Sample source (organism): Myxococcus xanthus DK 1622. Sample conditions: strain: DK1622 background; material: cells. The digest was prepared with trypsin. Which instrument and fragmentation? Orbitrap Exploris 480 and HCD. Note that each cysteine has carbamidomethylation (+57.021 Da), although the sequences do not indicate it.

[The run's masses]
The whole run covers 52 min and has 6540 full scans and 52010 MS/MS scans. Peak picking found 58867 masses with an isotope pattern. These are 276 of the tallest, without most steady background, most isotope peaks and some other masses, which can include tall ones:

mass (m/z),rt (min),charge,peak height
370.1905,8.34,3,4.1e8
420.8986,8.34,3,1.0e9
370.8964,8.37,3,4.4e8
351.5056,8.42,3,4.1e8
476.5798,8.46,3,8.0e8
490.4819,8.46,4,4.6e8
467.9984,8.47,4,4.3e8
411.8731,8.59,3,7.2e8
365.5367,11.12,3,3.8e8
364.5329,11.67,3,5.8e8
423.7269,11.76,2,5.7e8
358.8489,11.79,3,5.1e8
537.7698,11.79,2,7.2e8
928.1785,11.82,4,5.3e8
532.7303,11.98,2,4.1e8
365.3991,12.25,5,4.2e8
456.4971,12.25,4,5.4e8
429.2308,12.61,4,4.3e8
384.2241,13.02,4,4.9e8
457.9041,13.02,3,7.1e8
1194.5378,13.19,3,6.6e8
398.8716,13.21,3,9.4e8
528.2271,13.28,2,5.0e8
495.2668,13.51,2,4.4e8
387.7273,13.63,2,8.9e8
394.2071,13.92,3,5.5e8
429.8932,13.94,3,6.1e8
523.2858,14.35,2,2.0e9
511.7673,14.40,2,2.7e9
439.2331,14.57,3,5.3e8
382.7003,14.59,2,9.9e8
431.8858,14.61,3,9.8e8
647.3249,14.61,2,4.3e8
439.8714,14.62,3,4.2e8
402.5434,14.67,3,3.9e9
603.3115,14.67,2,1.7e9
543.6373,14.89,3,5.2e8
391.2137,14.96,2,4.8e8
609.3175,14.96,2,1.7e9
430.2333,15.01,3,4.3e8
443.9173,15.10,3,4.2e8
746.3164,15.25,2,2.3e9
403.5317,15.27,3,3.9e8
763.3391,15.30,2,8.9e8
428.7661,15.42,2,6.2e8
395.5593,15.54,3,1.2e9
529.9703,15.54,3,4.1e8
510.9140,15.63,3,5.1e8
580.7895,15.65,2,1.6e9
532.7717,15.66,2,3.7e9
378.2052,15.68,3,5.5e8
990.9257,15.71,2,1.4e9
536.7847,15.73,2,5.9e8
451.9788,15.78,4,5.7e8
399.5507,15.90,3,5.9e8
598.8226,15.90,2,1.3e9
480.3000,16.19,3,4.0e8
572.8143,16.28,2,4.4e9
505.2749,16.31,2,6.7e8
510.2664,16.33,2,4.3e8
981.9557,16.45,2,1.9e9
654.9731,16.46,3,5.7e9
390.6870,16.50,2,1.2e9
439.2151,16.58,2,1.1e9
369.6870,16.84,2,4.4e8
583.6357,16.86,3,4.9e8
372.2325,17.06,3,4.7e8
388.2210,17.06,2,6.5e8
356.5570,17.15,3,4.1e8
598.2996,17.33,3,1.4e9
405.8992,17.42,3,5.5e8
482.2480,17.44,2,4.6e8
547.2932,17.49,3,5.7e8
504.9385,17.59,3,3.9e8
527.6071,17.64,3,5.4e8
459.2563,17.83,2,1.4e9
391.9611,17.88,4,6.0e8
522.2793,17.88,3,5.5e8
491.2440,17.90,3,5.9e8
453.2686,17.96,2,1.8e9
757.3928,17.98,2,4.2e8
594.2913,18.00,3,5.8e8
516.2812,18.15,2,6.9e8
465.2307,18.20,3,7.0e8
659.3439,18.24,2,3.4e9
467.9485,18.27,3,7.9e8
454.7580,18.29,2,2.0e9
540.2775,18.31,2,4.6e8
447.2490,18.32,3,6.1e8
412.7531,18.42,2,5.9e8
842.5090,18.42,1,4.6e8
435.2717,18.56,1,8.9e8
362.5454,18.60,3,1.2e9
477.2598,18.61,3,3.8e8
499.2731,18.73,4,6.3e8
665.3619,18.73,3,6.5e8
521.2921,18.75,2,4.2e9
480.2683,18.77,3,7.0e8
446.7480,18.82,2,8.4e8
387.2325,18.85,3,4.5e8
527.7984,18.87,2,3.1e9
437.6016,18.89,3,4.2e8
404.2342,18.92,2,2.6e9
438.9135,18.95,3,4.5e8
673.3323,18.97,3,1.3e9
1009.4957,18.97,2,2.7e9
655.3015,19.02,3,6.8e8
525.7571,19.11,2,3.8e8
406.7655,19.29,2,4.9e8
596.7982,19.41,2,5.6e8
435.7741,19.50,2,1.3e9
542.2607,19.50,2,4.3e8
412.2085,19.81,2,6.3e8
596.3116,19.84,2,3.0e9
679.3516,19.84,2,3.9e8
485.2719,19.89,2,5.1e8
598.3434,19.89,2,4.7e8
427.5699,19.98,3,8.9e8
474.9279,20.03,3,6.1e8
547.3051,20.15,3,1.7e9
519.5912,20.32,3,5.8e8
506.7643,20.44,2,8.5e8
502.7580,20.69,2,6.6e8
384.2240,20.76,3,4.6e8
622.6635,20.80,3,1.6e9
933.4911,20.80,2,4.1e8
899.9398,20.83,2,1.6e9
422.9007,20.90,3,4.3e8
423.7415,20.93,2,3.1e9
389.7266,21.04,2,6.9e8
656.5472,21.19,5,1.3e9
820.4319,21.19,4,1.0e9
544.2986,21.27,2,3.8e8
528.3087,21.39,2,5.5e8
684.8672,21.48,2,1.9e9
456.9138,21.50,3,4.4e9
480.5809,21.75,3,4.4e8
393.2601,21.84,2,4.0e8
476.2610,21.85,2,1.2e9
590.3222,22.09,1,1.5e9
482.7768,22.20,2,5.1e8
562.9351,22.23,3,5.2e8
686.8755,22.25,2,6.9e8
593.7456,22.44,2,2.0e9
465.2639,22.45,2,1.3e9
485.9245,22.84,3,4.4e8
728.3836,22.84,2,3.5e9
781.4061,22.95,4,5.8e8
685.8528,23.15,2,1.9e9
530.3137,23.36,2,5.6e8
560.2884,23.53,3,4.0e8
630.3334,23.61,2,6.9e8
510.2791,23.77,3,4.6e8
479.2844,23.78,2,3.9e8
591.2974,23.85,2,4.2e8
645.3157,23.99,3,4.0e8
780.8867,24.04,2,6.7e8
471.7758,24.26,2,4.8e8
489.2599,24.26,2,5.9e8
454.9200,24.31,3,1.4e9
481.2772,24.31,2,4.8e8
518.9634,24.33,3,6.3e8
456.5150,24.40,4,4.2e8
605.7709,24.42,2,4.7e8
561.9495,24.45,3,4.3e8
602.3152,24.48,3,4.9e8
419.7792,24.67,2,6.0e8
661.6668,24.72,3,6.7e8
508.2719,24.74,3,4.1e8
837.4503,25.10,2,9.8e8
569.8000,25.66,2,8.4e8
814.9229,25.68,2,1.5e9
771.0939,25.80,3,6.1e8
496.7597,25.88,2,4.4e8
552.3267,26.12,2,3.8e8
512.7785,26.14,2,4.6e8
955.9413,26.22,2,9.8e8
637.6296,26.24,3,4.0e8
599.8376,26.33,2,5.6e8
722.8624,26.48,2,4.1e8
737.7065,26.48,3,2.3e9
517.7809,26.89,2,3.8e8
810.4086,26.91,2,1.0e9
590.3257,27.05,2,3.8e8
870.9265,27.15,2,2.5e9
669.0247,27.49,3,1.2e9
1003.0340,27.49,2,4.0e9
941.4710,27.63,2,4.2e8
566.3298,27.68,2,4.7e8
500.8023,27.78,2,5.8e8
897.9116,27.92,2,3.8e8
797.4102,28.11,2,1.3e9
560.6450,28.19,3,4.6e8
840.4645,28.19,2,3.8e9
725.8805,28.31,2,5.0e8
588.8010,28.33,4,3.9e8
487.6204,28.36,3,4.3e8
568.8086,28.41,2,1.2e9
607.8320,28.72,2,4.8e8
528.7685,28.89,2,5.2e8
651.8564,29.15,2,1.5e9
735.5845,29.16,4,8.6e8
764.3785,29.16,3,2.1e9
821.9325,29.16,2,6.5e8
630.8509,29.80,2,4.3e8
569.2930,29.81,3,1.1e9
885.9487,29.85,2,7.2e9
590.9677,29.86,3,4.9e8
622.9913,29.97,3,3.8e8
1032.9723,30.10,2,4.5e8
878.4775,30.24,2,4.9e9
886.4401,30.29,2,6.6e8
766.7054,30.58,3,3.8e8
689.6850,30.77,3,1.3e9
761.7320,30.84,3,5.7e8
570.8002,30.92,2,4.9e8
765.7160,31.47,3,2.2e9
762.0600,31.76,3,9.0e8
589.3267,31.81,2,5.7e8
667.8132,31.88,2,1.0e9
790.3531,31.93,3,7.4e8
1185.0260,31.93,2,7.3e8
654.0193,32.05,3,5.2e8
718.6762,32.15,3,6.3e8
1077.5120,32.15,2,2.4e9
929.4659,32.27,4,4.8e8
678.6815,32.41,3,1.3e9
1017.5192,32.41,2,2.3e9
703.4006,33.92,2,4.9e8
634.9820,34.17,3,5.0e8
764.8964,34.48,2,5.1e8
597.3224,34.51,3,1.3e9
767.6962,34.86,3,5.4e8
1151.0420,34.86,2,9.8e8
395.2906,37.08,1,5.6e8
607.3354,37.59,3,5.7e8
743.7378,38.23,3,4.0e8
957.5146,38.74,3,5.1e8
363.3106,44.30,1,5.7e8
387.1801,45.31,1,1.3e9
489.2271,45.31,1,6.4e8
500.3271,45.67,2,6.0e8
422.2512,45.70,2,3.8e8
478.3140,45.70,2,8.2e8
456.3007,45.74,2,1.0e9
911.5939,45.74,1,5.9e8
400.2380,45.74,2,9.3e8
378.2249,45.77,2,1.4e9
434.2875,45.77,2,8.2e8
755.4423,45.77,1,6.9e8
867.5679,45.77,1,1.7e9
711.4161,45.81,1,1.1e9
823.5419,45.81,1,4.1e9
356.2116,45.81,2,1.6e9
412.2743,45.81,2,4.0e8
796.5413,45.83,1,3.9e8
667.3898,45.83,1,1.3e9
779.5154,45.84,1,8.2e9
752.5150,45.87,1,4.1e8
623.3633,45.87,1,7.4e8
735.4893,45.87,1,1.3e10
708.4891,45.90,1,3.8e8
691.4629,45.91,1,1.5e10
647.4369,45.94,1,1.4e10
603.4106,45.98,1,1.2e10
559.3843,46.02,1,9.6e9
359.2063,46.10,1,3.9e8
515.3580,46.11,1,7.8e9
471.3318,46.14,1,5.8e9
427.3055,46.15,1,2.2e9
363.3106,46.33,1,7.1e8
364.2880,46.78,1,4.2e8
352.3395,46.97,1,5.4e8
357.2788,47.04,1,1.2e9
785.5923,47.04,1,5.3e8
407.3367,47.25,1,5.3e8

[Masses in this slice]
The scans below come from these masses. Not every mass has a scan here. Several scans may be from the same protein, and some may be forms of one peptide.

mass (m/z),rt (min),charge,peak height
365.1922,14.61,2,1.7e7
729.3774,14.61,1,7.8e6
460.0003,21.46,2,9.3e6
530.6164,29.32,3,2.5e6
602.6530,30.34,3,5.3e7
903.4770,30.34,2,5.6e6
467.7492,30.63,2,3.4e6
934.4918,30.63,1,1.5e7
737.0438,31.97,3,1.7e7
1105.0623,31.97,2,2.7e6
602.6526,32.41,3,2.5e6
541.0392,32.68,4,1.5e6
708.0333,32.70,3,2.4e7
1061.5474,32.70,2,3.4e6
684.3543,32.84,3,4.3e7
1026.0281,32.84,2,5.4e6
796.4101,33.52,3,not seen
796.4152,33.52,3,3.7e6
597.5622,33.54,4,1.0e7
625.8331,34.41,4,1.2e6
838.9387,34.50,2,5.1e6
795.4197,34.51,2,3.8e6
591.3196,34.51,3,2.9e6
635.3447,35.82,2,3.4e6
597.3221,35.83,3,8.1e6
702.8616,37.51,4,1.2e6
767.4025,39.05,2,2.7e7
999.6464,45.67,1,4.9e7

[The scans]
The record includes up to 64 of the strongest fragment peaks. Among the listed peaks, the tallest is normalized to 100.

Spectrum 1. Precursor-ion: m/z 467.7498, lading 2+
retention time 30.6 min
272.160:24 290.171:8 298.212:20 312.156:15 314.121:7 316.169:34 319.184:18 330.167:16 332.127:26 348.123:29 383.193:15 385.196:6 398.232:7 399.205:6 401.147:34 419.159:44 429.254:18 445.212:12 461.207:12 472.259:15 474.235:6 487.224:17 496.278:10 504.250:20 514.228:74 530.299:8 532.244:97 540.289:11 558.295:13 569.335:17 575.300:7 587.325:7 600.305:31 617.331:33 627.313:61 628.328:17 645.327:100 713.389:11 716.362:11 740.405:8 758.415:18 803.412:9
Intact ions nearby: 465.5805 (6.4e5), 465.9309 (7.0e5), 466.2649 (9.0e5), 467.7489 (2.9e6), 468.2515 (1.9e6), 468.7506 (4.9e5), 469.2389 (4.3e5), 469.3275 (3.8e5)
Interpretation: LSEMALLAS
P(correct): 98%
Close rivals: none found
From: Propionyl-CoA carboxylase, alpha subunit (pccA, Q1DDA2)
Ions assigned: 272.160 y3-H2O, 290.171 y3, 298.212 int. ALL, 312.156 b3-H2O, 316.169 int. MAL, 330.167 b3, 332.127 int. EMA, 348.123 int. SEM, 419.159 int. SEMA, 429.254 int. MALL, 445.212 int. EMAL, 461.207 b4, 504.250 a5, 514.228 b5-H2O, 532.244 b5, 587.325 y6-H2O, 617.331 a6, 627.313 b6-H2O, 645.327 b6, 716.362 y7-H2O, 740.405 b7-H2O, 758.415 b7

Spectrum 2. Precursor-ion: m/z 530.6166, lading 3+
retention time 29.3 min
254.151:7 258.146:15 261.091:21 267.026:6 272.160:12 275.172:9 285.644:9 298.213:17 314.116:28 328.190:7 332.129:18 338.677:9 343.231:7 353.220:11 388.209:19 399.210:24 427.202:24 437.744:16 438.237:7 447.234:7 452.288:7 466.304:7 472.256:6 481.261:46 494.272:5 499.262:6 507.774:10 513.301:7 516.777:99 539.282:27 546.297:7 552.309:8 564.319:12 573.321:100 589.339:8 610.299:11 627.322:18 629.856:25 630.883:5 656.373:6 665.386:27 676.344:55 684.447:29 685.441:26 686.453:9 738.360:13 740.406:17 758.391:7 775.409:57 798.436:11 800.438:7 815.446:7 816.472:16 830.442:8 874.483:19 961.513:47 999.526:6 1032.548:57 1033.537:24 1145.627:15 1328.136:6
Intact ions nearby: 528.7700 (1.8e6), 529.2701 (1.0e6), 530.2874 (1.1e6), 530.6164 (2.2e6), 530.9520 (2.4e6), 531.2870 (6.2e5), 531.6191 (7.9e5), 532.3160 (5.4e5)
Interpretation: EMALLASVVHTYQK
P(correct): 99%
Close rivals: none found
From: Propionyl-CoA carboxylase, alpha subunit (pccA, Q1DDA2)
Ions assigned: 254.151 int. LAS-H2O, 258.146 y2-NH3, 261.091 b2, 272.160 int. LAS, 275.172 y2, 298.213 int. ALL, 314.116 b3-H2O, 332.129 b3, 338.677 y5^2+, 388.209 y6^2+, 427.202 b4-H2O, 437.744 y7^2+, 438.237 y3, 472.256 y8-H2O^2+, 481.261 y8^2+, 507.774 y9-H2O^2+, 516.777 y9^2+, 539.282 y4, 564.319 y10-H2O^2+, 573.321 y10^2+, 629.856 y11^2+, 656.373 y12-H2O^2+, 665.386 y12^2+, 676.344 y5, 758.391 y6-NH3, 775.409 y6, 815.446 b8, 874.483 y7, 961.513 y8, 1032.548 y9, 1145.627 y10

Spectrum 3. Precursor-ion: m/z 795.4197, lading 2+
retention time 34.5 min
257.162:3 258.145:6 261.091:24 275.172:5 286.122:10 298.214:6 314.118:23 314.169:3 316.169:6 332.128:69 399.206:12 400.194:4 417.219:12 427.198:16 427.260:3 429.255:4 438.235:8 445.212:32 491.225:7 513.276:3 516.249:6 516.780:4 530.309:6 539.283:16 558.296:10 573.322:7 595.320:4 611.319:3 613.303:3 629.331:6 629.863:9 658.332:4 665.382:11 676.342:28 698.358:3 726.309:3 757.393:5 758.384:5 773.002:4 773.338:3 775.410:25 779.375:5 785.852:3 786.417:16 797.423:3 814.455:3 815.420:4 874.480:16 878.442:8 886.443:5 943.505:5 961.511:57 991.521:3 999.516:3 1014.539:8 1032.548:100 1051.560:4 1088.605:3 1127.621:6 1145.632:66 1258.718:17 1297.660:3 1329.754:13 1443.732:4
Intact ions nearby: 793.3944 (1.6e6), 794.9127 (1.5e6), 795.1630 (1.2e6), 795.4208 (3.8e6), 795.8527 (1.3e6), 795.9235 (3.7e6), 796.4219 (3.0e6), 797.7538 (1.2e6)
The same neutral mass as scan 2, at another charge, but 5 min later. Recurring here: that scan's y7, y8, y9, y9^2+, y10, y10^2+, y11^2+ and y12^2+.
Interpretation: EMALLASVVHTYQK
P(correct): 99%
Close rivals: none found
From: Propionyl-CoA carboxylase, alpha subunit (pccA, Q1DDA2)
Ions assigned: 257.162 y2-H2O, 258.145 y2-NH3, 261.091 b2, 275.172 y2, 298.214 int. ALL, 314.118 b3-H2O, 316.169 int. MAL, 332.128 b3, 417.219 a4, 427.198 b4-H2O, 429.255 int. MALL, 438.235 y3, 445.212 b4, 516.780 y9^2+, 539.283 y4, 558.296 b5, 573.322 y10^2+, 611.319 b6-H2O, 629.331 b6, 629.863 y11^2+, 665.382 y12^2+, 676.342 y5, 698.358 b7-H2O, 757.393 y6-H2O, 758.384 y6-NH3, 775.410 y6, 786.417 prec-H2O^2+, 797.423 b8-H2O, 874.480 y7, 943.505 y8-H2O, 961.511 y8, 1014.539 y9-H2O, 1032.548 y9, 1051.560 b10, 1127.621 y10-H2O, 1145.632 y10, 1258.718 y11, 1297.660 b12-H2O, 1329.754 y12, 1443.732 b13

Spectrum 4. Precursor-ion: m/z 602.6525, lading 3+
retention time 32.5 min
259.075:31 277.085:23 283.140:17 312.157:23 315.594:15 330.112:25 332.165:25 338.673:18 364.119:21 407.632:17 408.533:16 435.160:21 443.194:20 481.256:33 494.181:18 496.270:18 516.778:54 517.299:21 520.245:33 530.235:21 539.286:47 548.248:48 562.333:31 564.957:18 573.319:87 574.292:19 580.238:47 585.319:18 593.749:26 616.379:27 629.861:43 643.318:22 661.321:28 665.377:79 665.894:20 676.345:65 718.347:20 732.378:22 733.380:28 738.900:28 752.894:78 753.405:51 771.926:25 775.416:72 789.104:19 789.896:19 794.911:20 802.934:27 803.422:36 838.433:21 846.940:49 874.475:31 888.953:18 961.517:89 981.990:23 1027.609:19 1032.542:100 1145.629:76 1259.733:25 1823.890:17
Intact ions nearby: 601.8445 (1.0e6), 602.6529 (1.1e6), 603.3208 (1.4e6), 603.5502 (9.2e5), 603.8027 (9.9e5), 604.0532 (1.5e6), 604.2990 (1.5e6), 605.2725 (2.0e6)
Against scan 2, the neutral mass is about 216.11 Da heavier. Recurring here: that scan's y8, y8^2+, y9, y9^2+, y10, y10^2+, y11^2+ and y12^2+. Shifted by that mass: scan 2's b3 to 548.248 (b5 here).
Interpretation: LSEM[Oxidation]ALLASVVHTYQK
P(correct): 99%
Close rivals: none found
From: Propionyl-CoA carboxylase, alpha subunit (pccA, Q1DDA2)
Ions assigned: 259.075 int. EM[Oxidation]-H2O, 277.085 int. EM[Oxidation], 312.157 b3-H2O, 332.165 int. M[Oxidation]AL, 338.673 y5^2+, 364.119 int. SEM[Oxidation], 481.256 y8^2+, 516.778 y9^2+, 520.245 a5, 530.235 b5-H2O, 539.286 y4, 548.248 b5, 564.957 y15^3+, 573.319 y10^2+, 629.861 y11^2+, 643.318 b6-H2O, 661.321 b6, 665.377 y12^2+, 676.345 y5, 738.900 y13^2+, 775.416 y6, 794.911 y14-NH3^2+, 803.422 y14^2+, 838.433 y15-NH3^2+, 846.940 y15^2+, 874.475 y7, 961.517 y8, 1032.542 y9, 1145.629 y10

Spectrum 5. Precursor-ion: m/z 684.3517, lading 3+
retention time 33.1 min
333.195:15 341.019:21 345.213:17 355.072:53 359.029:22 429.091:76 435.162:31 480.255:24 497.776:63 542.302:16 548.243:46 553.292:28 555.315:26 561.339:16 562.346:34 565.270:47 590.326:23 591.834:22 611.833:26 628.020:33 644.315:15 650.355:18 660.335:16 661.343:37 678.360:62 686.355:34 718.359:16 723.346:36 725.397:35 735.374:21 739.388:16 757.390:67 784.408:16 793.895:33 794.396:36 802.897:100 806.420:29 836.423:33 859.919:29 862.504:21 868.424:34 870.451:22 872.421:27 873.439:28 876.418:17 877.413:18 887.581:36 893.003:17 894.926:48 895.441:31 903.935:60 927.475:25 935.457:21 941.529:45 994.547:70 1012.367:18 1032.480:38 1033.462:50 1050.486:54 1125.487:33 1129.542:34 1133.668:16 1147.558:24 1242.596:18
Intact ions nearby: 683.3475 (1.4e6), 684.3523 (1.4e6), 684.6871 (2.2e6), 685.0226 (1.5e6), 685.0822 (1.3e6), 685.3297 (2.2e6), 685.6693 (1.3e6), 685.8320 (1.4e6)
Interpretation: QHDALLGAEDPKLSEMALL
P(correct): 99%
Close rivals: none found
From: Propionyl-CoA carboxylase, alpha subunit (pccA, Q1DDA2)
Ions assigned: 435.162 b4-NH3, 548.243 b5-NH3, 555.315 int. PKLSE, 565.270 b5, 660.335 b6-H2O, 661.343 b6-NH3, 678.360 b6, 686.355 b13-NH3^2+, 718.359 b7-NH3, 735.374 b7, 793.895 b15-H2O^2+, 794.396 b15-NH3^2+, 802.897 b15^2+, 806.420 b8, 859.919 b16-NH3^2+, 868.424 b16^2+, 894.926 b17-H2O^2+, 895.441 b17-NH3^2+, 903.935 b17^2+, 935.457 b9, 1032.480 b10-H2O, 1033.462 b10-NH3, 1050.486 b10, 1129.542 b11-H2O, 1147.558 b11

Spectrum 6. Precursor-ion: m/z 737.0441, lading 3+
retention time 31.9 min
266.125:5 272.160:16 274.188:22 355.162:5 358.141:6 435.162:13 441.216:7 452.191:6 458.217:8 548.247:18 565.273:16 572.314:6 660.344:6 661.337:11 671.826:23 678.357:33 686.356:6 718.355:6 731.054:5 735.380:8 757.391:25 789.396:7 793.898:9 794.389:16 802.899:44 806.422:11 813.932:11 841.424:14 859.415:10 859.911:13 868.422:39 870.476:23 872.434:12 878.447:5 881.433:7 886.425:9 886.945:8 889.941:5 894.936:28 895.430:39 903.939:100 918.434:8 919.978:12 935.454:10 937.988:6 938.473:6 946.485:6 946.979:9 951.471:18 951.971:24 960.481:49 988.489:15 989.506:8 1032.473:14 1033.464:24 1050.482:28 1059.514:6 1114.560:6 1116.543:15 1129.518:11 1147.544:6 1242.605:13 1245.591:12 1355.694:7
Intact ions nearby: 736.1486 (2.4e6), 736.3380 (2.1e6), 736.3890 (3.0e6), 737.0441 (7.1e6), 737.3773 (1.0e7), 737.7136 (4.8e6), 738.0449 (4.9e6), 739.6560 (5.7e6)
Relative to scan 5, the neutral mass is about 158.08 Da heavier. Shared peaks include scan 5's b7, b8, b9, b10, b11, b15^2+, b16^2+ and b17^2+.
Interpretation: QHDALLGAEDPKLSEMALLAS
P(correct): 99%
Close rivals: none found
From: Propionyl-CoA carboxylase, alpha subunit (pccA, Q1DDA2)
Ions assigned: 266.125 b2, 272.160 y3-H2O, 435.162 b4-NH3, 452.191 b4, 548.247 b5-NH3, 565.273 b5, 660.344 b6-H2O, 661.337 b6-NH3, 678.357 b6, 686.356 b13-NH3^2+, 718.355 b7-NH3, 735.380 b7, 757.391 y15-H2O^2+, 789.396 b8-NH3, 793.898 b15-H2O^2+, 794.389 b15-NH3^2+, 802.899 b15^2+, 806.422 b8, 813.932 y16-H2O^2+, 859.415 b16-H2O^2+, 859.911 b16-NH3^2+, 868.422 b16^2+, 870.476 y17-H2O^2+, 894.936 b17-H2O^2+, 895.430 b17-NH3^2+, 903.939 b17^2+, 918.434 b9-NH3, 935.454 b9, 951.471 b18-H2O^2+, 951.971 b18-NH3^2+, 960.481 b18^2+, 1032.473 b10-H2O, 1033.464 b10-NH3, 1050.482 b10, 1129.518 b11-H2O, 1147.544 b11

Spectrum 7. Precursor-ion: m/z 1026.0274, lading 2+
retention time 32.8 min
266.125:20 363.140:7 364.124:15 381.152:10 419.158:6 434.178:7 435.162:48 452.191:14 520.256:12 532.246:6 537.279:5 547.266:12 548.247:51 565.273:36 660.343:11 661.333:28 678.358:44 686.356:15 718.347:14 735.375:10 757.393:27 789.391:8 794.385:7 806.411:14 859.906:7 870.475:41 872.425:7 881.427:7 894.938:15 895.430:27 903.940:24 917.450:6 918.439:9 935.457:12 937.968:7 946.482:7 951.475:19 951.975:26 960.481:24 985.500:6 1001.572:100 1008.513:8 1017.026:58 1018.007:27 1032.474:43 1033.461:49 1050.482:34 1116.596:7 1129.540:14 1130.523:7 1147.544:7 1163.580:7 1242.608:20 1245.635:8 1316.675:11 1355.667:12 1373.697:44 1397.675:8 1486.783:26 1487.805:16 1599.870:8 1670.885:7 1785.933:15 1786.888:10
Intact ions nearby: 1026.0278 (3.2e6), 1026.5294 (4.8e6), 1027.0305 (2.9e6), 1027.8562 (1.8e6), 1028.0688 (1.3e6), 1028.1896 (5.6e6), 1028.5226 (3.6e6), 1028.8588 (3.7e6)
The same neutral mass as scan 5, in a different charge state and at about the same time. The peaks in common include that scan's b5, b6, b7, b8, b9, b10, b11 and b17^2+.
Interpretation: QHDALLGAEDPKLSEMALL
P(correct): 99%
Close rivals: none found
From: Propionyl-CoA carboxylase, alpha subunit (pccA, Q1DDA2)
Ions assigned: 266.125 b2, 363.140 b3-H2O, 364.124 b3-NH3, 381.152 b3, 419.158 int. SEMA, 434.178 b4-H2O, 435.162 b4-NH3, 452.191 b4, 537.279 a5, 547.266 b5-H2O, 548.247 b5-NH3, 565.273 b5, 660.343 b6-H2O, 661.333 b6-NH3, 678.358 b6, 686.356 b13-NH3^2+, 718.347 b7-NH3, 735.375 b7, 789.391 b8-NH3, 794.385 b15-NH3^2+, 806.411 b8, 859.906 b16-NH3^2+, 894.938 b17-H2O^2+, 895.430 b17-NH3^2+, 903.940 b17^2+, 917.450 b9-H2O, 918.439 b9-NH3, 935.457 b9, 951.475 b18-H2O^2+, 951.975 b18-NH3^2+, 960.481 b18^2+, 1001.572 y9, 1017.026 prec-H2O^2+, 1032.474 b10-H2O, 1033.461 b10-NH3, 1050.482 b10, 1116.596 y10, 1129.540 b11-H2O, 1130.523 b11-NH3, 1147.544 b11, 1245.635 y11, 1316.675 y12, 1373.697 y13, 1486.783 y14, 1599.870 y15, 1785.933 y17

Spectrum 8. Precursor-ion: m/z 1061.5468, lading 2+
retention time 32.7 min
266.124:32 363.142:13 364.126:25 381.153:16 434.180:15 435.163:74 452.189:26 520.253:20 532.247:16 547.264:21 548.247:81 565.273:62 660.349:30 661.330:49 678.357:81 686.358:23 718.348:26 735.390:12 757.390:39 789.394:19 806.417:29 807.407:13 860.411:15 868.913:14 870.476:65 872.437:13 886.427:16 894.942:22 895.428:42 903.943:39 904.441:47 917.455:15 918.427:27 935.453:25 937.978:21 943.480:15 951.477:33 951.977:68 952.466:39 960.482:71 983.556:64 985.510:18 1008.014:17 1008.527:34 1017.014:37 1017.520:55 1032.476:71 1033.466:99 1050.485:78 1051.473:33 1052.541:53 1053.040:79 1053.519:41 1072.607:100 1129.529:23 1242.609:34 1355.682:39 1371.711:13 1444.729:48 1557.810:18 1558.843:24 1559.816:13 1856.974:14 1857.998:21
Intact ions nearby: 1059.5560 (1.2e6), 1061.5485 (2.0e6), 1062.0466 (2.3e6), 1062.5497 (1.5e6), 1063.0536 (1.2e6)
Relative to scan 7, the neutral mass is about 71.04 Da heavier. Shared peaks include scan 7's b5, b6, b7, b8, b9, b10, b17^2+ and b18^2+. Shifted by that mass: scan 7's y9 to 1072.607 (y10 here), y13 to 1444.729 (y14 here), y14 to 1557.810 (y15 here), y17 to 1856.974 (y18 here).
Interpretation: QHDALLGAEDPKLSEMALLA
P(correct): 99%
Close rivals: none found
From: Propionyl-CoA carboxylase, alpha subunit (pccA, Q1DDA2)
Ions assigned: 266.124 b2, 363.142 b3-H2O, 364.126 b3-NH3, 381.153 b3, 434.180 b4-H2O, 435.163 b4-NH3, 452.189 b4, 547.264 b5-H2O, 548.247 b5-NH3, 565.273 b5, 660.349 b6-H2O, 661.330 b6-NH3, 678.357 b6, 686.358 b13-NH3^2+, 718.348 b7-NH3, 735.390 b7, 789.394 b8-NH3, 806.417 b8, 894.942 b17-H2O^2+, 895.428 b17-NH3^2+, 903.943 b17^2+, 904.441 b17^2+ 13C, 917.455 b9-H2O, 918.427 b9-NH3, 935.453 b9, 951.477 b18-H2O^2+, 951.977 b18-NH3^2+, 960.482 b18^2+, 1008.014 b19-H2O^2+, 1008.527 b19-NH3^2+, 1017.014 b19^2+, 1017.520 b19^2+ 13C, 1032.476 b10-H2O, 1033.466 b10-NH3, 1050.485 b10, 1052.541 prec-H2O^2+, 1053.040 prec-NH3^2+, 1072.607 y10, 1129.529 b11-H2O, 1371.711 b13-NH3, 1444.729 y14, 1557.810 y15, 1856.974 y18

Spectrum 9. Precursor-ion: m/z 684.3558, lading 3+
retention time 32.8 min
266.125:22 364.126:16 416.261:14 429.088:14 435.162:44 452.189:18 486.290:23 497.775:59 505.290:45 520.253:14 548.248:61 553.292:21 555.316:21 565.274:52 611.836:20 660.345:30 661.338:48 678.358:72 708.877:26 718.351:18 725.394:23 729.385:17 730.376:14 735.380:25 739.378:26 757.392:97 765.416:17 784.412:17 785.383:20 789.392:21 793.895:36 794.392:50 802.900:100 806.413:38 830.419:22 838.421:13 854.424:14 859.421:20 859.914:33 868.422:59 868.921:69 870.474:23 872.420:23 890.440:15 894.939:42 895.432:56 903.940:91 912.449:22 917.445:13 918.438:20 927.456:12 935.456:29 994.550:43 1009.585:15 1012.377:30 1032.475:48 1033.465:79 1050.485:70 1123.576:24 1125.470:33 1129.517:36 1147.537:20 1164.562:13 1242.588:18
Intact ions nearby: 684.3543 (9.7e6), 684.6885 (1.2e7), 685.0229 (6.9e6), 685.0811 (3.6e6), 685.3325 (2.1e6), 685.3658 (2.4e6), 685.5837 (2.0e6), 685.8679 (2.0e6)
The same neutral mass as scan 7, in a different charge state and at about the same time. Shared peaks include that scan's b5, b6, b7, b8, b9, b10, b11 and b17^2+.
Interpretation: QHDALLGAEDPKLSEMALL
P(correct): 99%
Close rivals: none found
From: Propionyl-CoA carboxylase, alpha subunit (pccA, Q1DDA2)
Ions assigned: 266.125 b2, 364.126 b3-NH3, 435.162 b4-NH3, 452.189 b4, 548.248 b5-NH3, 555.316 int. PKLSE, 565.274 b5, 660.345 b6-H2O, 678.358 b6, 718.351 b7-NH3, 735.380 b7, 789.392 b8-NH3, 793.895 b15-H2O^2+, 794.392 b15-NH3^2+, 802.900 b15^2+, 806.413 b8, 859.421 b16-H2O^2+, 859.914 b16-NH3^2+, 868.422 b16^2+, 868.921 b16^2+ 13C, 894.939 b17-H2O^2+, 895.432 b17-NH3^2+, 903.940 b17^2+, 917.445 b9-H2O, 918.438 b9-NH3, 935.456 b9, 1032.475 b10-H2O, 1033.465 b10-NH3, 1050.485 b10, 1147.537 b11

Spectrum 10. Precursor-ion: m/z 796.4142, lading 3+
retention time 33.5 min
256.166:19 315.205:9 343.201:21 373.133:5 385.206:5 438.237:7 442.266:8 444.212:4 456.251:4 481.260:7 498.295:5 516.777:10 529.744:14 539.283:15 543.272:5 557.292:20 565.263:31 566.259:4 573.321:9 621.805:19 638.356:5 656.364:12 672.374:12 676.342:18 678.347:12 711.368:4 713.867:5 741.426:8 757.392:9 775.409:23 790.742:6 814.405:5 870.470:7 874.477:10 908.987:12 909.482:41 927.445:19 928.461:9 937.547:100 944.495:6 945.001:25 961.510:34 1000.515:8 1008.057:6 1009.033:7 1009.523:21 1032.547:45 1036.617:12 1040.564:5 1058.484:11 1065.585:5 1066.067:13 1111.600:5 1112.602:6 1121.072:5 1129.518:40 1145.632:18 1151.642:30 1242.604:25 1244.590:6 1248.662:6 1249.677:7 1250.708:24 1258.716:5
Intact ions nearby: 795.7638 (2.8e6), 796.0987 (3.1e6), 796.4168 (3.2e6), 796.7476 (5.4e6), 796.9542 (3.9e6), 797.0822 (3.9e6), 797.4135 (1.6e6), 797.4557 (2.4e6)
Against scan 2, the neutral mass is about 797.39 Da heavier. The peaks in common include that scan's y6, y7, y8, y8^2+, y9, y9^2+, y10 and y10^2+. Moved by the same mass: that scan's b2 to 1058.484 (b10 here), b3 to 1129.518 (b11 here).
Interpretation: GAEDPKLSEMALLASVVHTYQK
P(correct): 99%
Close rivals: none found
From: Propionyl-CoA carboxylase, alpha subunit (pccA, Q1DDA2)
Ions assigned: 373.133 b4, 438.237 y3, 481.260 y8^2+, 516.777 y9^2+, 529.744 b10^2+, 539.283 y4, 565.263 b11^2+, 573.321 y10^2+, 621.805 b12^2+, 676.342 y5, 678.347 b13^2+, 711.368 b7, 713.867 b14^2+, 775.409 y6, 790.742 prec-NH3^3+, 874.477 y7, 927.445 b9, 961.510 y8, 1008.057 y18^2+, 1032.547 y9, 1058.484 b10, 1121.072 b21^2+, 1129.518 b11, 1145.632 y10, 1242.604 b12, 1258.716 y11

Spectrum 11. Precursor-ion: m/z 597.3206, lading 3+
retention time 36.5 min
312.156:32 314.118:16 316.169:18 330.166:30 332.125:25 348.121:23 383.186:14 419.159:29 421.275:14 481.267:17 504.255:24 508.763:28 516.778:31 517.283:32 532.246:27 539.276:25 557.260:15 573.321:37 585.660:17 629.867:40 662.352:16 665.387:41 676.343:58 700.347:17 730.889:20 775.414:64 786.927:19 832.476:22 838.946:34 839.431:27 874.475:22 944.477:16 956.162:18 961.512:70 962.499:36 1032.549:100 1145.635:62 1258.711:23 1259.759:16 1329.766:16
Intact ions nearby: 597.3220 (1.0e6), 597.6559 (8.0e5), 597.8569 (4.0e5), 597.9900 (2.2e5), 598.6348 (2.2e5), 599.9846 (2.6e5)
Compared with scan 4, this peptide measures about 16.00 Da lighter. Recurring here: scan 4's y8, y8^2+, y9, y9^2+, y10, y10^2+, y11^2+ and y12^2+. Shifted by that mass, divided by the ion's charge: that scan's b5 to 532.246, y13^2+ to 730.889, y15^2+ to 838.946.
Interpretation: LSEMALLASVVHTYQK
P(correct): 99%
Close rivals: none found
From: Propionyl-CoA carboxylase, alpha subunit (pccA, Q1DDA2)
Ions assigned: 312.156 b3-H2O, 316.169 int. MAL, 330.166 b3, 348.121 int. SEM, 419.159 int. SEMA, 481.267 y8^2+, 516.778 y9^2+, 517.283 y9^2+ 13C, 532.246 b5, 539.276 y4, 573.321 y10^2+, 629.867 y11^2+, 665.387 y12^2+, 676.343 y5, 730.889 y13^2+, 775.414 y6, 838.946 y15^2+, 874.475 y7, 944.477 y8-NH3, 961.512 y8, 1032.549 y9, 1145.635 y10, 1258.711 y11, 1329.766 y12

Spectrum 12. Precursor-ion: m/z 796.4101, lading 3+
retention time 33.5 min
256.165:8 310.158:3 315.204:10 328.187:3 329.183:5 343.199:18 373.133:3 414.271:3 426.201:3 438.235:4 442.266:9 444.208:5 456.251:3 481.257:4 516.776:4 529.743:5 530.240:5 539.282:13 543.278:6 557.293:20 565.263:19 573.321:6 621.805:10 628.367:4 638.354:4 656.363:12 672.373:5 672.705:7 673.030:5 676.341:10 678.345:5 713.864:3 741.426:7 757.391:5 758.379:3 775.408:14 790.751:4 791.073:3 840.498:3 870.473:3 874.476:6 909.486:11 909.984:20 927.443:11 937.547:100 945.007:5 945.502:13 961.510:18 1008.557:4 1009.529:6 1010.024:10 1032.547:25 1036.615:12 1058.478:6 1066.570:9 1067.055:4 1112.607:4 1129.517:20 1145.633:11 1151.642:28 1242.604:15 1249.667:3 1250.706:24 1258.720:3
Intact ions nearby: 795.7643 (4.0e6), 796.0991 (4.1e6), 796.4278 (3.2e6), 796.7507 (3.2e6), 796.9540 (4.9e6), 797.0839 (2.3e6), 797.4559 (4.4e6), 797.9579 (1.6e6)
Same precursor as scan 10 and at about the same time. Recurring here: scan 10's y7, y8, y8^2+, y9, y9^2+, y10, y10^2+ and y11.
Interpretation: GAEDPKLSEMALLASVVHTYQK
P(correct): 99%
Close rivals: none found
From: Propionyl-CoA carboxylase, alpha subunit (pccA, Q1DDA2)
Ions assigned: 373.133 b4, 438.235 y3, 481.257 y8^2+, 516.776 y9^2+, 529.743 b10^2+, 539.282 y4, 565.263 b11^2+, 573.321 y10^2+, 621.805 b12^2+, 676.341 y5, 678.345 b13^2+, 713.864 b14^2+, 757.391 b15^2+, 758.379 y6-NH3, 775.408 y6, 874.476 y7, 927.443 b9, 961.510 y8, 1032.547 y9, 1058.478 b10, 1129.517 b11, 1145.633 y10, 1242.604 b12, 1258.720 y11

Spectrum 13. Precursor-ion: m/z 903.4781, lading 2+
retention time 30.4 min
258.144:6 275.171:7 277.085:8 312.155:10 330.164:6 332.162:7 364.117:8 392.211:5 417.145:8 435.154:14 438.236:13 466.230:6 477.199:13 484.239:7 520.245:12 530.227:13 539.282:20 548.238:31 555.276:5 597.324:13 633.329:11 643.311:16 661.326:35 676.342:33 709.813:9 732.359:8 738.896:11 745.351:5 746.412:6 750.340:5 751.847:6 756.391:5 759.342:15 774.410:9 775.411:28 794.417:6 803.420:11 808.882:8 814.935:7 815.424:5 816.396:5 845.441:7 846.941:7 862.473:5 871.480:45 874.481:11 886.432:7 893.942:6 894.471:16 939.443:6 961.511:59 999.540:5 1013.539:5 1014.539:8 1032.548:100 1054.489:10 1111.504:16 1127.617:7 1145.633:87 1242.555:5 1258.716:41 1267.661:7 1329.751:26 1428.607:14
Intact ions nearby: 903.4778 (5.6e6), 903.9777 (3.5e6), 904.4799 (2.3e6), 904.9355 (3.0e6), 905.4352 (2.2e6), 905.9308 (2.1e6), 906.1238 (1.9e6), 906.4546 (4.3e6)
The same neutral mass as scan 4, at another charge, but 2 min earlier. Recurring here: that scan's y6, y7, y8, y9, y10, y13^2+, y14^2+ and y15^2+.
Interpretation: LSEM[Oxidation]ALLASVVHTYQK
P(correct): 99%
Close rivals: none found
From: Propionyl-CoA carboxylase, alpha subunit (pccA, Q1DDA2)
Ions assigned: 258.144 y2-NH3, 275.171 y2, 277.085 int. EM[Oxidation], 312.155 b3-H2O, 330.164 b3, 332.162 int. M[Oxidation]AL, 364.117 int. SEM[Oxidation], 435.154 int. SEM[Oxidation]A, 438.236 y3, 477.199 b4, 484.239 b5-CH4SO, 520.245 a5, 530.227 b5-H2O, 539.282 y4, 548.238 b5, 597.324 b6-CH4SO, 633.329 a6, 643.311 b6-H2O, 661.326 b6, 676.342 y5, 738.896 y13^2+, 746.412 a7, 756.391 b7-H2O, 774.410 b7, 775.411 y6, 794.417 y14-H2O^2+, 803.420 y14^2+, 814.935 y15-CH4SO^2+, 845.441 b8, 846.941 y15^2+, 871.480 prec-CH4SO^2+, 874.481 y7, 894.471 prec-H2O^2+, 961.511 y8, 1013.539 b10-H2O, 1014.539 y9-H2O, 1032.548 y9, 1127.617 y10-H2O, 1145.633 y10, 1258.716 y11, 1267.661 b12, 1329.751 y12

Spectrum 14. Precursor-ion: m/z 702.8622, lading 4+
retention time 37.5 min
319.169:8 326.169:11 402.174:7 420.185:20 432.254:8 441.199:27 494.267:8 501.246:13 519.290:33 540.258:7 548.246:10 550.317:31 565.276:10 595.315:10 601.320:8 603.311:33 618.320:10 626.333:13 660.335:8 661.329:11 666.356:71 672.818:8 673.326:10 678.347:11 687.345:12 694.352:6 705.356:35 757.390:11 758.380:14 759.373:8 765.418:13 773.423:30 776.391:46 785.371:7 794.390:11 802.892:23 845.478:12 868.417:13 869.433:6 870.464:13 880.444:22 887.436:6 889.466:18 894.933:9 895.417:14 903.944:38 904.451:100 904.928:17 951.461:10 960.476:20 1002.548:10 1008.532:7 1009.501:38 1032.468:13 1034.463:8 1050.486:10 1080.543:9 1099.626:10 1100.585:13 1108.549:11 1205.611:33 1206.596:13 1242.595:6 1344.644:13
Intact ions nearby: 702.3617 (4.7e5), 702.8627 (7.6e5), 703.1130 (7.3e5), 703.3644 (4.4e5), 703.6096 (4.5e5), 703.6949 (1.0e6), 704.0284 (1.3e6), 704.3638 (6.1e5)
Relative to scan 6, the neutral mass is about 599.31 Da heavier. Shared peaks include that scan's b5, b6, b10, b15^2+, b16^2+, b17^2+ and b18^2+.
Interpretation: QHDALLGAEDPKLSEMALLASVVHTY
P(correct): 90%
Close rivals: none found
From: Propionyl-CoA carboxylase, alpha subunit (pccA, Q1DDA2)
Ions assigned: 402.174 y3-H2O, 420.185 y3, 501.246 y4-H2O, 548.246 b5-NH3, 565.276 b5, 618.320 y5, 660.335 b6-H2O, 661.329 b6-NH3, 678.347 b6, 687.345 y6-H2O, 705.356 y6, 758.380 y7-H2O, 776.391 y7, 794.390 b15-NH3^2+, 802.892 b15^2+, 868.417 b16^2+, 889.466 y8, 894.933 b17-H2O^2+, 895.417 b17-NH3^2+, 903.944 b17^2+, 951.461 b18-H2O^2+, 960.476 b18^2+, 1002.548 y9, 1032.468 b10-H2O, 1050.486 b10

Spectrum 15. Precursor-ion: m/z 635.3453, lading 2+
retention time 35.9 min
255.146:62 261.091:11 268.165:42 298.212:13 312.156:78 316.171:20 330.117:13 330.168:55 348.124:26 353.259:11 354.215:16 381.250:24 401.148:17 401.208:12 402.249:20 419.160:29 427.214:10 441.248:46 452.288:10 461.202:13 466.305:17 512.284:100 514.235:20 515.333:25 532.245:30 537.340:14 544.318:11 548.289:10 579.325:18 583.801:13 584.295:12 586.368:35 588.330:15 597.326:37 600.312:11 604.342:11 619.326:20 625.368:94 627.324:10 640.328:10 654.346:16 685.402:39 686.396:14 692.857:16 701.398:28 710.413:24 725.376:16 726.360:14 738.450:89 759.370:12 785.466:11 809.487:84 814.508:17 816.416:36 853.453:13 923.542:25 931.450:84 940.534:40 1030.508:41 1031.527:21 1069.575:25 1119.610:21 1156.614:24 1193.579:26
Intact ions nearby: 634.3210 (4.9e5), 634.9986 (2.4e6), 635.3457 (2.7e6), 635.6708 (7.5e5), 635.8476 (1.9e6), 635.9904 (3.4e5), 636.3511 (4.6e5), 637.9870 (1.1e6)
Compared with scan 1, this peptide measures about 335.19 Da heavier. Recurring here: scan 1's b3 and b5. Shifted by that mass: that scan's y3 to 625.368 (y6 here).
Interpretation: LSEMALLASVVH
P(correct): 99%
Close rivals: none found
From: Propionyl-CoA carboxylase, alpha subunit (pccA, Q1DDA2)
Ions assigned: 255.146 y2, 261.091 int. EM, 298.212 int. ALL, 312.156 b3-H2O, 316.171 int. MAL, 330.168 b3, 348.124 int. SEM, 354.215 y3, 419.160 int. SEMA, 441.248 y4, 512.284 y5, 514.235 b5-H2O, 532.245 b5, 625.368 y6, 627.324 b6-H2O, 738.450 y7, 809.487 y8, 940.534 y9, 1069.575 y10, 1156.614 y11

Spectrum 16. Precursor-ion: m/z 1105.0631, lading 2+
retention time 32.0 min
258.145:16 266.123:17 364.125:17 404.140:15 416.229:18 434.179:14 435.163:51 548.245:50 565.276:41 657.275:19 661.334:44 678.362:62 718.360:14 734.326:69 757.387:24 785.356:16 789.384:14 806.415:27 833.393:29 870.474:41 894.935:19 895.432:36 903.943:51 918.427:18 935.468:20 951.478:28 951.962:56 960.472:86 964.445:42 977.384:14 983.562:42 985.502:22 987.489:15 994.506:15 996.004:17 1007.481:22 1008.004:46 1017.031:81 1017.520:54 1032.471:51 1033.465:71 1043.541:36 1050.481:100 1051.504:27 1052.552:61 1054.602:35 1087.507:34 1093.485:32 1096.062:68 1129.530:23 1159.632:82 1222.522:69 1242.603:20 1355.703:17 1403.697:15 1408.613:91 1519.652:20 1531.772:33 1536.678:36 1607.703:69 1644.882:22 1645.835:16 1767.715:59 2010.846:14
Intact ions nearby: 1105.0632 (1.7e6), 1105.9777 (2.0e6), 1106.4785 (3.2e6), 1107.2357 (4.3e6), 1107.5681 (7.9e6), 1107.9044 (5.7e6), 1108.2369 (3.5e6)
Same neutral mass as scan 6, at another charge and at about the same time. Shared peaks include scan 6's b2, b5, b6, b8, b9, b10, b17^2+ and b18^2+.
Interpretation: QHDALLGAEDPKLSEMALLAS
P(correct): 99%
Close rivals: none found
From: Propionyl-CoA carboxylase, alpha subunit (pccA, Q1DDA2)
Ions assigned: 266.123 b2, 364.125 b3-NH3, 434.179 b4-H2O, 435.163 b4-NH3, 548.245 b5-NH3, 565.276 b5, 661.334 b6-NH3, 678.362 b6, 718.360 b7-NH3, 757.387 y15-H2O^2+, 789.384 b8-NH3, 806.415 b8, 870.474 y17-H2O^2+, 894.935 b17-H2O^2+, 895.432 b17-NH3^2+, 903.943 b17^2+, 918.427 b9-NH3, 935.468 b9, 951.478 b18-H2O^2+, 951.962 b18-NH3^2+, 960.472 b18^2+, 1008.004 b19-H2O^2+, 1017.031 b19^2+, 1032.471 b10-H2O, 1033.465 b10-NH3, 1043.541 b20-H2O^2+, 1050.481 b10, 1052.552 b20^2+, 1096.062 prec-H2O^2+, 1129.530 b11-H2O, 1159.632 y11, 1403.697 y13, 1531.772 y15, 1644.882 y16

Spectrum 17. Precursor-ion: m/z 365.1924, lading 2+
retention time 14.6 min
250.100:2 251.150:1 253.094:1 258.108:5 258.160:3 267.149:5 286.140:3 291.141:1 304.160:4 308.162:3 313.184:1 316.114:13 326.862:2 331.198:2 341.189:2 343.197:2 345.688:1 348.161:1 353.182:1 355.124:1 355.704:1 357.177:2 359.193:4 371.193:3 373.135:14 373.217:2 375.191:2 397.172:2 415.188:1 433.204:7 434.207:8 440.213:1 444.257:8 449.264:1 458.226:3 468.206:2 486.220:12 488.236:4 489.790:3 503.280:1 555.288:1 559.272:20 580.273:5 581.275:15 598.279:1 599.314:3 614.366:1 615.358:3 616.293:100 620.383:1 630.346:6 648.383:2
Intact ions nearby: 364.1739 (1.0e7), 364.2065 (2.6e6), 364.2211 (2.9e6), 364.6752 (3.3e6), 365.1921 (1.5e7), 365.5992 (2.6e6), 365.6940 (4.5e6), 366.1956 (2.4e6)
Interpretation: LGAEDPK
P(correct): 98%
Close rivals: none found
From: Propionyl-CoA carboxylase, alpha subunit (pccA, Q1DDA2)
Ions assigned: 258.108 int. GAE, 316.114 int. AED, 343.197 a4, 353.182 b4-H2O, 359.193 y3, 371.193 b4, 373.135 int. GAED, 458.226 a5, 468.206 b5-H2O, 486.220 b5, 488.236 y4, 559.272 y5, 598.279 y6-H2O, 616.293 y6

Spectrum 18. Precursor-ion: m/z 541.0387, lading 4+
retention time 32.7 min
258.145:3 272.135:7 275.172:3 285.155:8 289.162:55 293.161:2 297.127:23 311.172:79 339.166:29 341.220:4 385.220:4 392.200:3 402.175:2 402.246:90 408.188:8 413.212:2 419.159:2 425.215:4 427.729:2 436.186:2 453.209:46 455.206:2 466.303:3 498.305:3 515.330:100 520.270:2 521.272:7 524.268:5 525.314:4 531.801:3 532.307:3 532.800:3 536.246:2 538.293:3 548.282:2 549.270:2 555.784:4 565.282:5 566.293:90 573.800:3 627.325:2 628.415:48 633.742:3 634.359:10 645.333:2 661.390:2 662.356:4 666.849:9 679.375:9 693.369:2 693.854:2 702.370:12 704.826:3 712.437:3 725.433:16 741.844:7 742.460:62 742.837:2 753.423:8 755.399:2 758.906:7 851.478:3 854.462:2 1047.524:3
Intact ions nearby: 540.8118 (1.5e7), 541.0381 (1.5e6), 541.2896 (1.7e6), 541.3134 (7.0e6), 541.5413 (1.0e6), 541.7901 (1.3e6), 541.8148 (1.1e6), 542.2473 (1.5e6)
Relative to scan 11, this peptide measures about 371.19 Da heavier. Moved by the same mass, divided by the ion's charge: scan 11's y5 to 1047.524 (y8 here), y8^2+ to 666.849 (y11^2+ here), y9^2+ to 702.370 (y12^2+ here), y10^2+ to 758.906 (y13^2+ here).
Interpretation: LSEMALLASVVHTYQKDQK
P(correct): 90%
Close rivals: none found
From: Propionyl-CoA carboxylase, alpha subunit (pccA, Q1DDA2)
Ions assigned: 258.145 y2-NH3, 275.172 y2, 524.268 y8^2+, 565.282 y9-NH3^2+, 573.800 y9^2+, 627.325 b6-H2O, 645.333 b6, 666.849 y11^2+, 693.369 y12-H2O^2+, 693.854 y12-NH3^2+, 702.370 y12^2+, 758.906 y13^2+, 1047.524 y8

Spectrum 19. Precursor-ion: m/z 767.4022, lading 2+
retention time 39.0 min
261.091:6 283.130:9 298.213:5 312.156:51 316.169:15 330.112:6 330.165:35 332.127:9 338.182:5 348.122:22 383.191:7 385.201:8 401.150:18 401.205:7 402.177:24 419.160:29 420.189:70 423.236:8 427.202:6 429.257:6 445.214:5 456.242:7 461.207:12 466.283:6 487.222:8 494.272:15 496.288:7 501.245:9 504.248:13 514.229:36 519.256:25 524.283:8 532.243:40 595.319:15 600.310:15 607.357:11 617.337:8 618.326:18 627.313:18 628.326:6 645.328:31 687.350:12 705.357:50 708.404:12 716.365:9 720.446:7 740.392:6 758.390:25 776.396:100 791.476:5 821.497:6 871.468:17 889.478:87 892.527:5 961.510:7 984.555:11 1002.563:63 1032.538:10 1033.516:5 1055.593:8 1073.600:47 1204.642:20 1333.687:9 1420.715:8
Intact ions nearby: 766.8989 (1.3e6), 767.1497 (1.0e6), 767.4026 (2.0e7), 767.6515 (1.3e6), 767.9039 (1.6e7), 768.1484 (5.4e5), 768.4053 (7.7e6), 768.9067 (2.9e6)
Relative to scan 11, the neutral mass is about 256.15 Da lighter. Recurring here: that scan's b3 and b5. Moved by the same mass: that scan's y4 to 283.130 (y2 here), y5 to 420.189 (y3 here), y6 to 519.256 (y4 here), y7 to 618.326 (y5 here), y8 to 705.357 (y6 here).
Interpretation: LSEMALLASVVHTY
P(correct): 99%
Close rivals: none found
From: Propionyl-CoA carboxylase, alpha subunit (pccA, Q1DDA2)
Ions assigned: 261.091 int. EM, 283.130 y2, 298.213 int. ALL, 312.156 b3-H2O, 316.169 int. MAL, 330.112 int. SEM-H2O, 330.165 b3, 332.127 int. EMA, 338.182 int. VHT, 348.122 int. SEM, 402.177 y3-H2O, 419.160 int. SEMA, 420.189 y3, 423.236 int. SVVH, 429.257 int. MALL, 445.214 int. EMAL, 461.207 b4, 501.245 y4-H2O, 504.248 a5, 514.229 b5-H2O, 519.256 y4, 532.243 b5, 600.310 y5-H2O, 617.337 b12-H2O^2+, 618.326 y5, 627.313 b6-H2O, 645.328 b6, 687.350 y6-H2O, 705.357 y6, 776.396 y7, 871.468 y8-H2O, 889.478 y8, 984.555 y9-H2O, 1002.563 y9, 1055.593 y10-H2O, 1073.600 y10, 1204.642 y11, 1333.687 y12, 1420.715 y13

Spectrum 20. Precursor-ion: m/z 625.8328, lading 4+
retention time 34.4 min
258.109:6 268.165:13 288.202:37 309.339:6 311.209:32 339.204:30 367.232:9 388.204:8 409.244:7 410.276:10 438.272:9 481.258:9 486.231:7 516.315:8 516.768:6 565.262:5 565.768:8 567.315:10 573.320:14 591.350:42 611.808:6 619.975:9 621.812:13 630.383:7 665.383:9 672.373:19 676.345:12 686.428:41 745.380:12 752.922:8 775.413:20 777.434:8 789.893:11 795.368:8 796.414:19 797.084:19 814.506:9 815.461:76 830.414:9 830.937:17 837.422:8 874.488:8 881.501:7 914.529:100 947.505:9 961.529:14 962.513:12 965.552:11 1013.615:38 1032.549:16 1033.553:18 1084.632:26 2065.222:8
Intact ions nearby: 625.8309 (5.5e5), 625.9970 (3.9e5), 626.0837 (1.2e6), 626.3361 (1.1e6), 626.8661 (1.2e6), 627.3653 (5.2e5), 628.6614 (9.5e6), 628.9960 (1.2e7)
Relative to scan 10, the neutral mass is about 113.08 Da heavier. Recurring here: that scan's y5, y6, y7, y8, y8^2+, y9 and y10^2+. Shifted by that mass, divided by the ion's charge: scan 10's b11^2+ to 621.812 (b12^2+ here).
Interpretation: LGAEDPKLSEMALLASVVHTYQK
P(correct): 90%
Close rivals: none found
From: Propionyl-CoA carboxylase, alpha subunit (pccA, Q1DDA2)
Ions assigned: 258.109 int. GAE, 388.204 y6^2+, 481.258 y8^2+, 565.262 b6-H2O, 573.320 y10^2+, 621.812 b12^2+, 665.383 y12^2+, 672.373 y18^3+, 676.345 y5, 775.413 y6, 796.414 y22^3+, 830.414 y15-NH3^2+, 874.488 y7, 961.529 y8, 1032.549 y9, 1033.553 y9 13C

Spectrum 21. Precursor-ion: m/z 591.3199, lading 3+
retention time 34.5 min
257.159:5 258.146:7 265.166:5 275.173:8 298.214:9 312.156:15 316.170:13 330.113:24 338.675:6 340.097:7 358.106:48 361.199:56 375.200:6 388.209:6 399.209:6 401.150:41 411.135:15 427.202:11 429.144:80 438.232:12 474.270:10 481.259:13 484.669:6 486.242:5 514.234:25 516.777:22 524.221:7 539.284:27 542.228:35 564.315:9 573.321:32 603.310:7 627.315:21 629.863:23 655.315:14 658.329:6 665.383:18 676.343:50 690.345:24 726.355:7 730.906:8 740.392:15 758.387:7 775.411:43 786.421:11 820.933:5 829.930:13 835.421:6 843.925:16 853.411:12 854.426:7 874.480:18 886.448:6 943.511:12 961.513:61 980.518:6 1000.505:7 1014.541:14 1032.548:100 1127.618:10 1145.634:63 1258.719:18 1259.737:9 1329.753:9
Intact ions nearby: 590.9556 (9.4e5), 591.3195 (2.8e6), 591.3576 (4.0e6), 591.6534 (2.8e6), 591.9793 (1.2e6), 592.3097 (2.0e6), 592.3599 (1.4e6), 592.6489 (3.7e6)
Compared with scan 11, the neutral mass is about 18.00 Da lighter. The peaks in common include that scan's y9^2+, y10, y10^2+, y11, y11^2+, y12, y12^2+ and y13^2+. Shifted by that mass, divided by the ion's charge: scan 11's b3 to 312.156, b5 to 514.234, y15^2+ to 829.930.
Interpretation: LSE[Dehydrated]MALLASVVHTYQK
P(correct): 75%
Close rivals: LS[Dehydrated]EMALLASVVHTYQK (prob. 15%)
From: Propionyl-CoA carboxylase, alpha subunit (pccA, Q1DDA2)
Ions assigned under the best match: 257.159 y2-H2O, 258.146 y2-NH3, 275.173 y2, 298.214 int. ALL, 312.156 b3, 316.170 int. MAL, 330.113 int. SE[Dehydrated]M, 338.675 y5^2+, 388.209 y6^2+, 401.150 int. SE[Dehydrated]MA, 427.202 int. E[Dehydrated]MAL, 438.232 y3, 481.259 y8^2+, 486.242 a5, 514.234 b5, 516.777 y9^2+, 539.284 y4, 564.315 y10-H2O^2+, 573.321 y10^2+, 627.315 b6, 629.863 y11^2+, 658.329 y5-H2O, 665.383 y12^2+, 676.343 y5, 730.906 y13^2+, 758.387 y6-NH3, 775.411 y6, 786.421 y14^2+, 820.933 y15-H2O^2+, 829.930 y15^2+, 874.480 y7, 943.511 y8-H2O, 961.513 y8, 1014.541 y9-H2O, 1032.548 y9, 1127.618 y10-H2O, 1145.634 y10, 1258.719 y11, 1329.753 y12

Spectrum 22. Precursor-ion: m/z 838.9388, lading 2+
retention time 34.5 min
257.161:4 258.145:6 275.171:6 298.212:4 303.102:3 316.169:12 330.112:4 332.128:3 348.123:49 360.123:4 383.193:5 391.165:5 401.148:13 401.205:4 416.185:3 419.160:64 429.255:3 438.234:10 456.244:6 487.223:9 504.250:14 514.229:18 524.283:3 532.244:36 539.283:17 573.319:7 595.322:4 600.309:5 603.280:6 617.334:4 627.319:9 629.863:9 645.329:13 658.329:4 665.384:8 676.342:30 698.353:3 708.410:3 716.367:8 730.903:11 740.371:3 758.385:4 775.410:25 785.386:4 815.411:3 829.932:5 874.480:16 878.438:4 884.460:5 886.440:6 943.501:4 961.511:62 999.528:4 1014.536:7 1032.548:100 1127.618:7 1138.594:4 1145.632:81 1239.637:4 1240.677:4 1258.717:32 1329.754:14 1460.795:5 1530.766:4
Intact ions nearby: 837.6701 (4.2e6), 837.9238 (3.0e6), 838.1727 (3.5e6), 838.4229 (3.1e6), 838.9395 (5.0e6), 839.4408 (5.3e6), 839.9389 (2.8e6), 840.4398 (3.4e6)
Compared with scan 2, the neutral mass is about 87.04 Da heavier. Shared peaks include scan 2's y6, y7, y8, y9, y10, y10^2+, y11^2+ and y12^2+. Moved by the same mass: scan 2's b2 to 348.123 (b3 here), b3 to 419.160 (b4 here).
Interpretation: SEMALLASVVHTYQK
P(correct): 99%
Close rivals: none found
From: Propionyl-CoA carboxylase, alpha subunit (pccA, Q1DDA2)
Ions assigned: 257.161 y2-H2O, 258.145 y2-NH3, 275.171 y2, 298.212 int. ALL, 316.169 int. MAL, 330.112 b3-H2O, 332.128 int. EMA, 348.123 b3, 391.165 a4, 401.148 b4-H2O, 419.160 b4, 429.255 int. MALL, 438.234 y3, 504.250 a5, 514.229 b5-H2O, 532.244 b5, 539.283 y4, 573.319 y10^2+, 617.334 a6, 627.319 b6-H2O, 629.863 y11^2+, 645.329 b6, 658.329 y5-H2O, 665.384 y12^2+, 676.342 y5, 698.353 b7-H2O, 716.367 b7, 730.903 y13^2+, 758.385 y6-NH3, 775.410 y6, 785.386 b8-H2O, 829.932 prec-H2O^2+, 874.480 y7, 884.460 b9-H2O, 943.501 y8-H2O, 961.511 y8, 1014.536 y9-H2O, 1032.548 y9, 1127.618 y10-H2O, 1138.594 b11, 1145.632 y10, 1239.637 b12, 1258.717 y11, 1329.754 y12, 1460.795 y13, 1530.766 b14

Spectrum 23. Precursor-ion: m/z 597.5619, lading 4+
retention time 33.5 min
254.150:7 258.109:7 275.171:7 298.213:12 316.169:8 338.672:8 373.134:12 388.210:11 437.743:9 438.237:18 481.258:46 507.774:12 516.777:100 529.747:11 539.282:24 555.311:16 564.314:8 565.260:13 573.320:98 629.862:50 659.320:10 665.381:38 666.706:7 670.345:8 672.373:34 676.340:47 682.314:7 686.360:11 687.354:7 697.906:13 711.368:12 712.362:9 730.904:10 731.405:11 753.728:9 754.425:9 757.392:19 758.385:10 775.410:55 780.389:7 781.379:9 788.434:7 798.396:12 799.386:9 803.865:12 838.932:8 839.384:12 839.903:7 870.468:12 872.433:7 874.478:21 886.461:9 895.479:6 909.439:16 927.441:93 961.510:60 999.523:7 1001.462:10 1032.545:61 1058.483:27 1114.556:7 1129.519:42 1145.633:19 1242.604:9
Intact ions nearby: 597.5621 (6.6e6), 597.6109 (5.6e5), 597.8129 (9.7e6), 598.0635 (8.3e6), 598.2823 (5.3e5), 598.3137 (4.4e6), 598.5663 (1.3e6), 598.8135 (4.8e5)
Same neutral mass as scan 10, at another charge and at about the same time. The peaks in common include that scan's y6, y7, y8, y8^2+, y9, y9^2+, y10 and y10^2+.
Interpretation: GAEDPKLSEMALLASVVHTYQK
P(correct): 99%
Close rivals: none found
From: Propionyl-CoA carboxylase, alpha subunit (pccA, Q1DDA2)
Ions assigned: 258.109 b3, 275.171 y2, 298.213 int. ALL, 316.169 int. MAL, 338.672 y5^2+, 373.134 b4, 388.210 y6^2+, 437.743 y7^2+, 438.237 y3, 481.258 y8^2+, 507.774 y9-H2O^2+, 516.777 y9^2+, 529.747 b10^2+, 539.282 y4, 555.311 int. PKLSE, 564.314 y10-H2O^2+, 565.260 b11^2+, 573.320 y10^2+, 629.862 y11^2+, 659.320 y5-NH3, 665.381 y12^2+, 672.373 y18^3+, 676.340 y5, 711.368 b7, 730.904 y13^2+, 731.405 y13^2+ 13C, 753.728 y20^3+, 758.385 y6-NH3, 775.410 y6, 780.389 b8-H2O, 781.379 b8-NH3, 798.396 b8, 838.932 y15^2+, 874.478 y7, 895.479 y16^2+, 909.439 b9-H2O, 927.441 b9, 961.510 y8, 1032.545 y9, 1058.483 b10, 1129.519 b11, 1145.633 y10, 1242.604 b12

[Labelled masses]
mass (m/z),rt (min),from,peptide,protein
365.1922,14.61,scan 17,LGAEDPK,pccA
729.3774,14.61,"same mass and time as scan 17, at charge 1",LGAEDPK,pccA
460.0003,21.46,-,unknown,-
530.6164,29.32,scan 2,EMALLASVVHTYQK,pccA
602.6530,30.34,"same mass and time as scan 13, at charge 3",LSEM[Oxidation]ALLASVVHTYQK,pccA
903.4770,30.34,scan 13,LSEM[Oxidation]ALLASVVHTYQK,pccA
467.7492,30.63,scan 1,LSEMALLAS,pccA
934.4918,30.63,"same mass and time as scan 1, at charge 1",LSEMALLAS,pccA
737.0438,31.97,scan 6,QHDALLGAEDPKLSEMALLAS,pccA
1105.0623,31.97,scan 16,QHDALLGAEDPKLSEMALLAS,pccA
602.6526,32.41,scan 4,LSEM[Oxidation]ALLASVVHTYQK,pccA
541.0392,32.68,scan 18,LSEMALLASVVHTYQKDQK,pccA
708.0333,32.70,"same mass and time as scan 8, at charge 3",QHDALLGAEDPKLSEMALLA,pccA
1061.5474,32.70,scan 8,QHDALLGAEDPKLSEMALLA,pccA
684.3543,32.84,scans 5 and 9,QHDALLGAEDPKLSEMALL,pccA
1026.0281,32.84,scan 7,QHDALLGAEDPKLSEMALL,pccA
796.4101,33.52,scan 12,GAEDPKLSEMALLASVVHTYQK,pccA
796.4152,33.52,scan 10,GAEDPKLSEMALLASVVHTYQK,pccA
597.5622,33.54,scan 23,GAEDPKLSEMALLASVVHTYQK,pccA
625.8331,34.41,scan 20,LGAEDPKLSEMALLASVVHTYQK,pccA
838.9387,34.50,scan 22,SEMALLASVVHTYQK,pccA
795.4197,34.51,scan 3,EMALLASVVHTYQK,pccA
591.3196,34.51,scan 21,LSE[Dehydrated]MALLASVVHTYQK (site uncertain),pccA
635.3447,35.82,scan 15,LSEMALLASVVH,pccA
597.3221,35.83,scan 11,LSEMALLASVVHTYQK,pccA
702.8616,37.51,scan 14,QHDALLGAEDPKLSEMALLASVVHTY,pccA
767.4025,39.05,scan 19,LSEMALLASVVHTY,pccA
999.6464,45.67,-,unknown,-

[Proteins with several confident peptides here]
- Scans 1, 2, 3, 4, 5, 6, 7, 8, 9, 10, 11, 12, 13, 14, 15, 16, 17, 18, 19, 20, 21, 22 and 23: 14 peptides of Propionyl-CoA carboxylase, alpha subunit (pccA, Q1DDA2). These scans cover residues 445-475 of its 505 residues.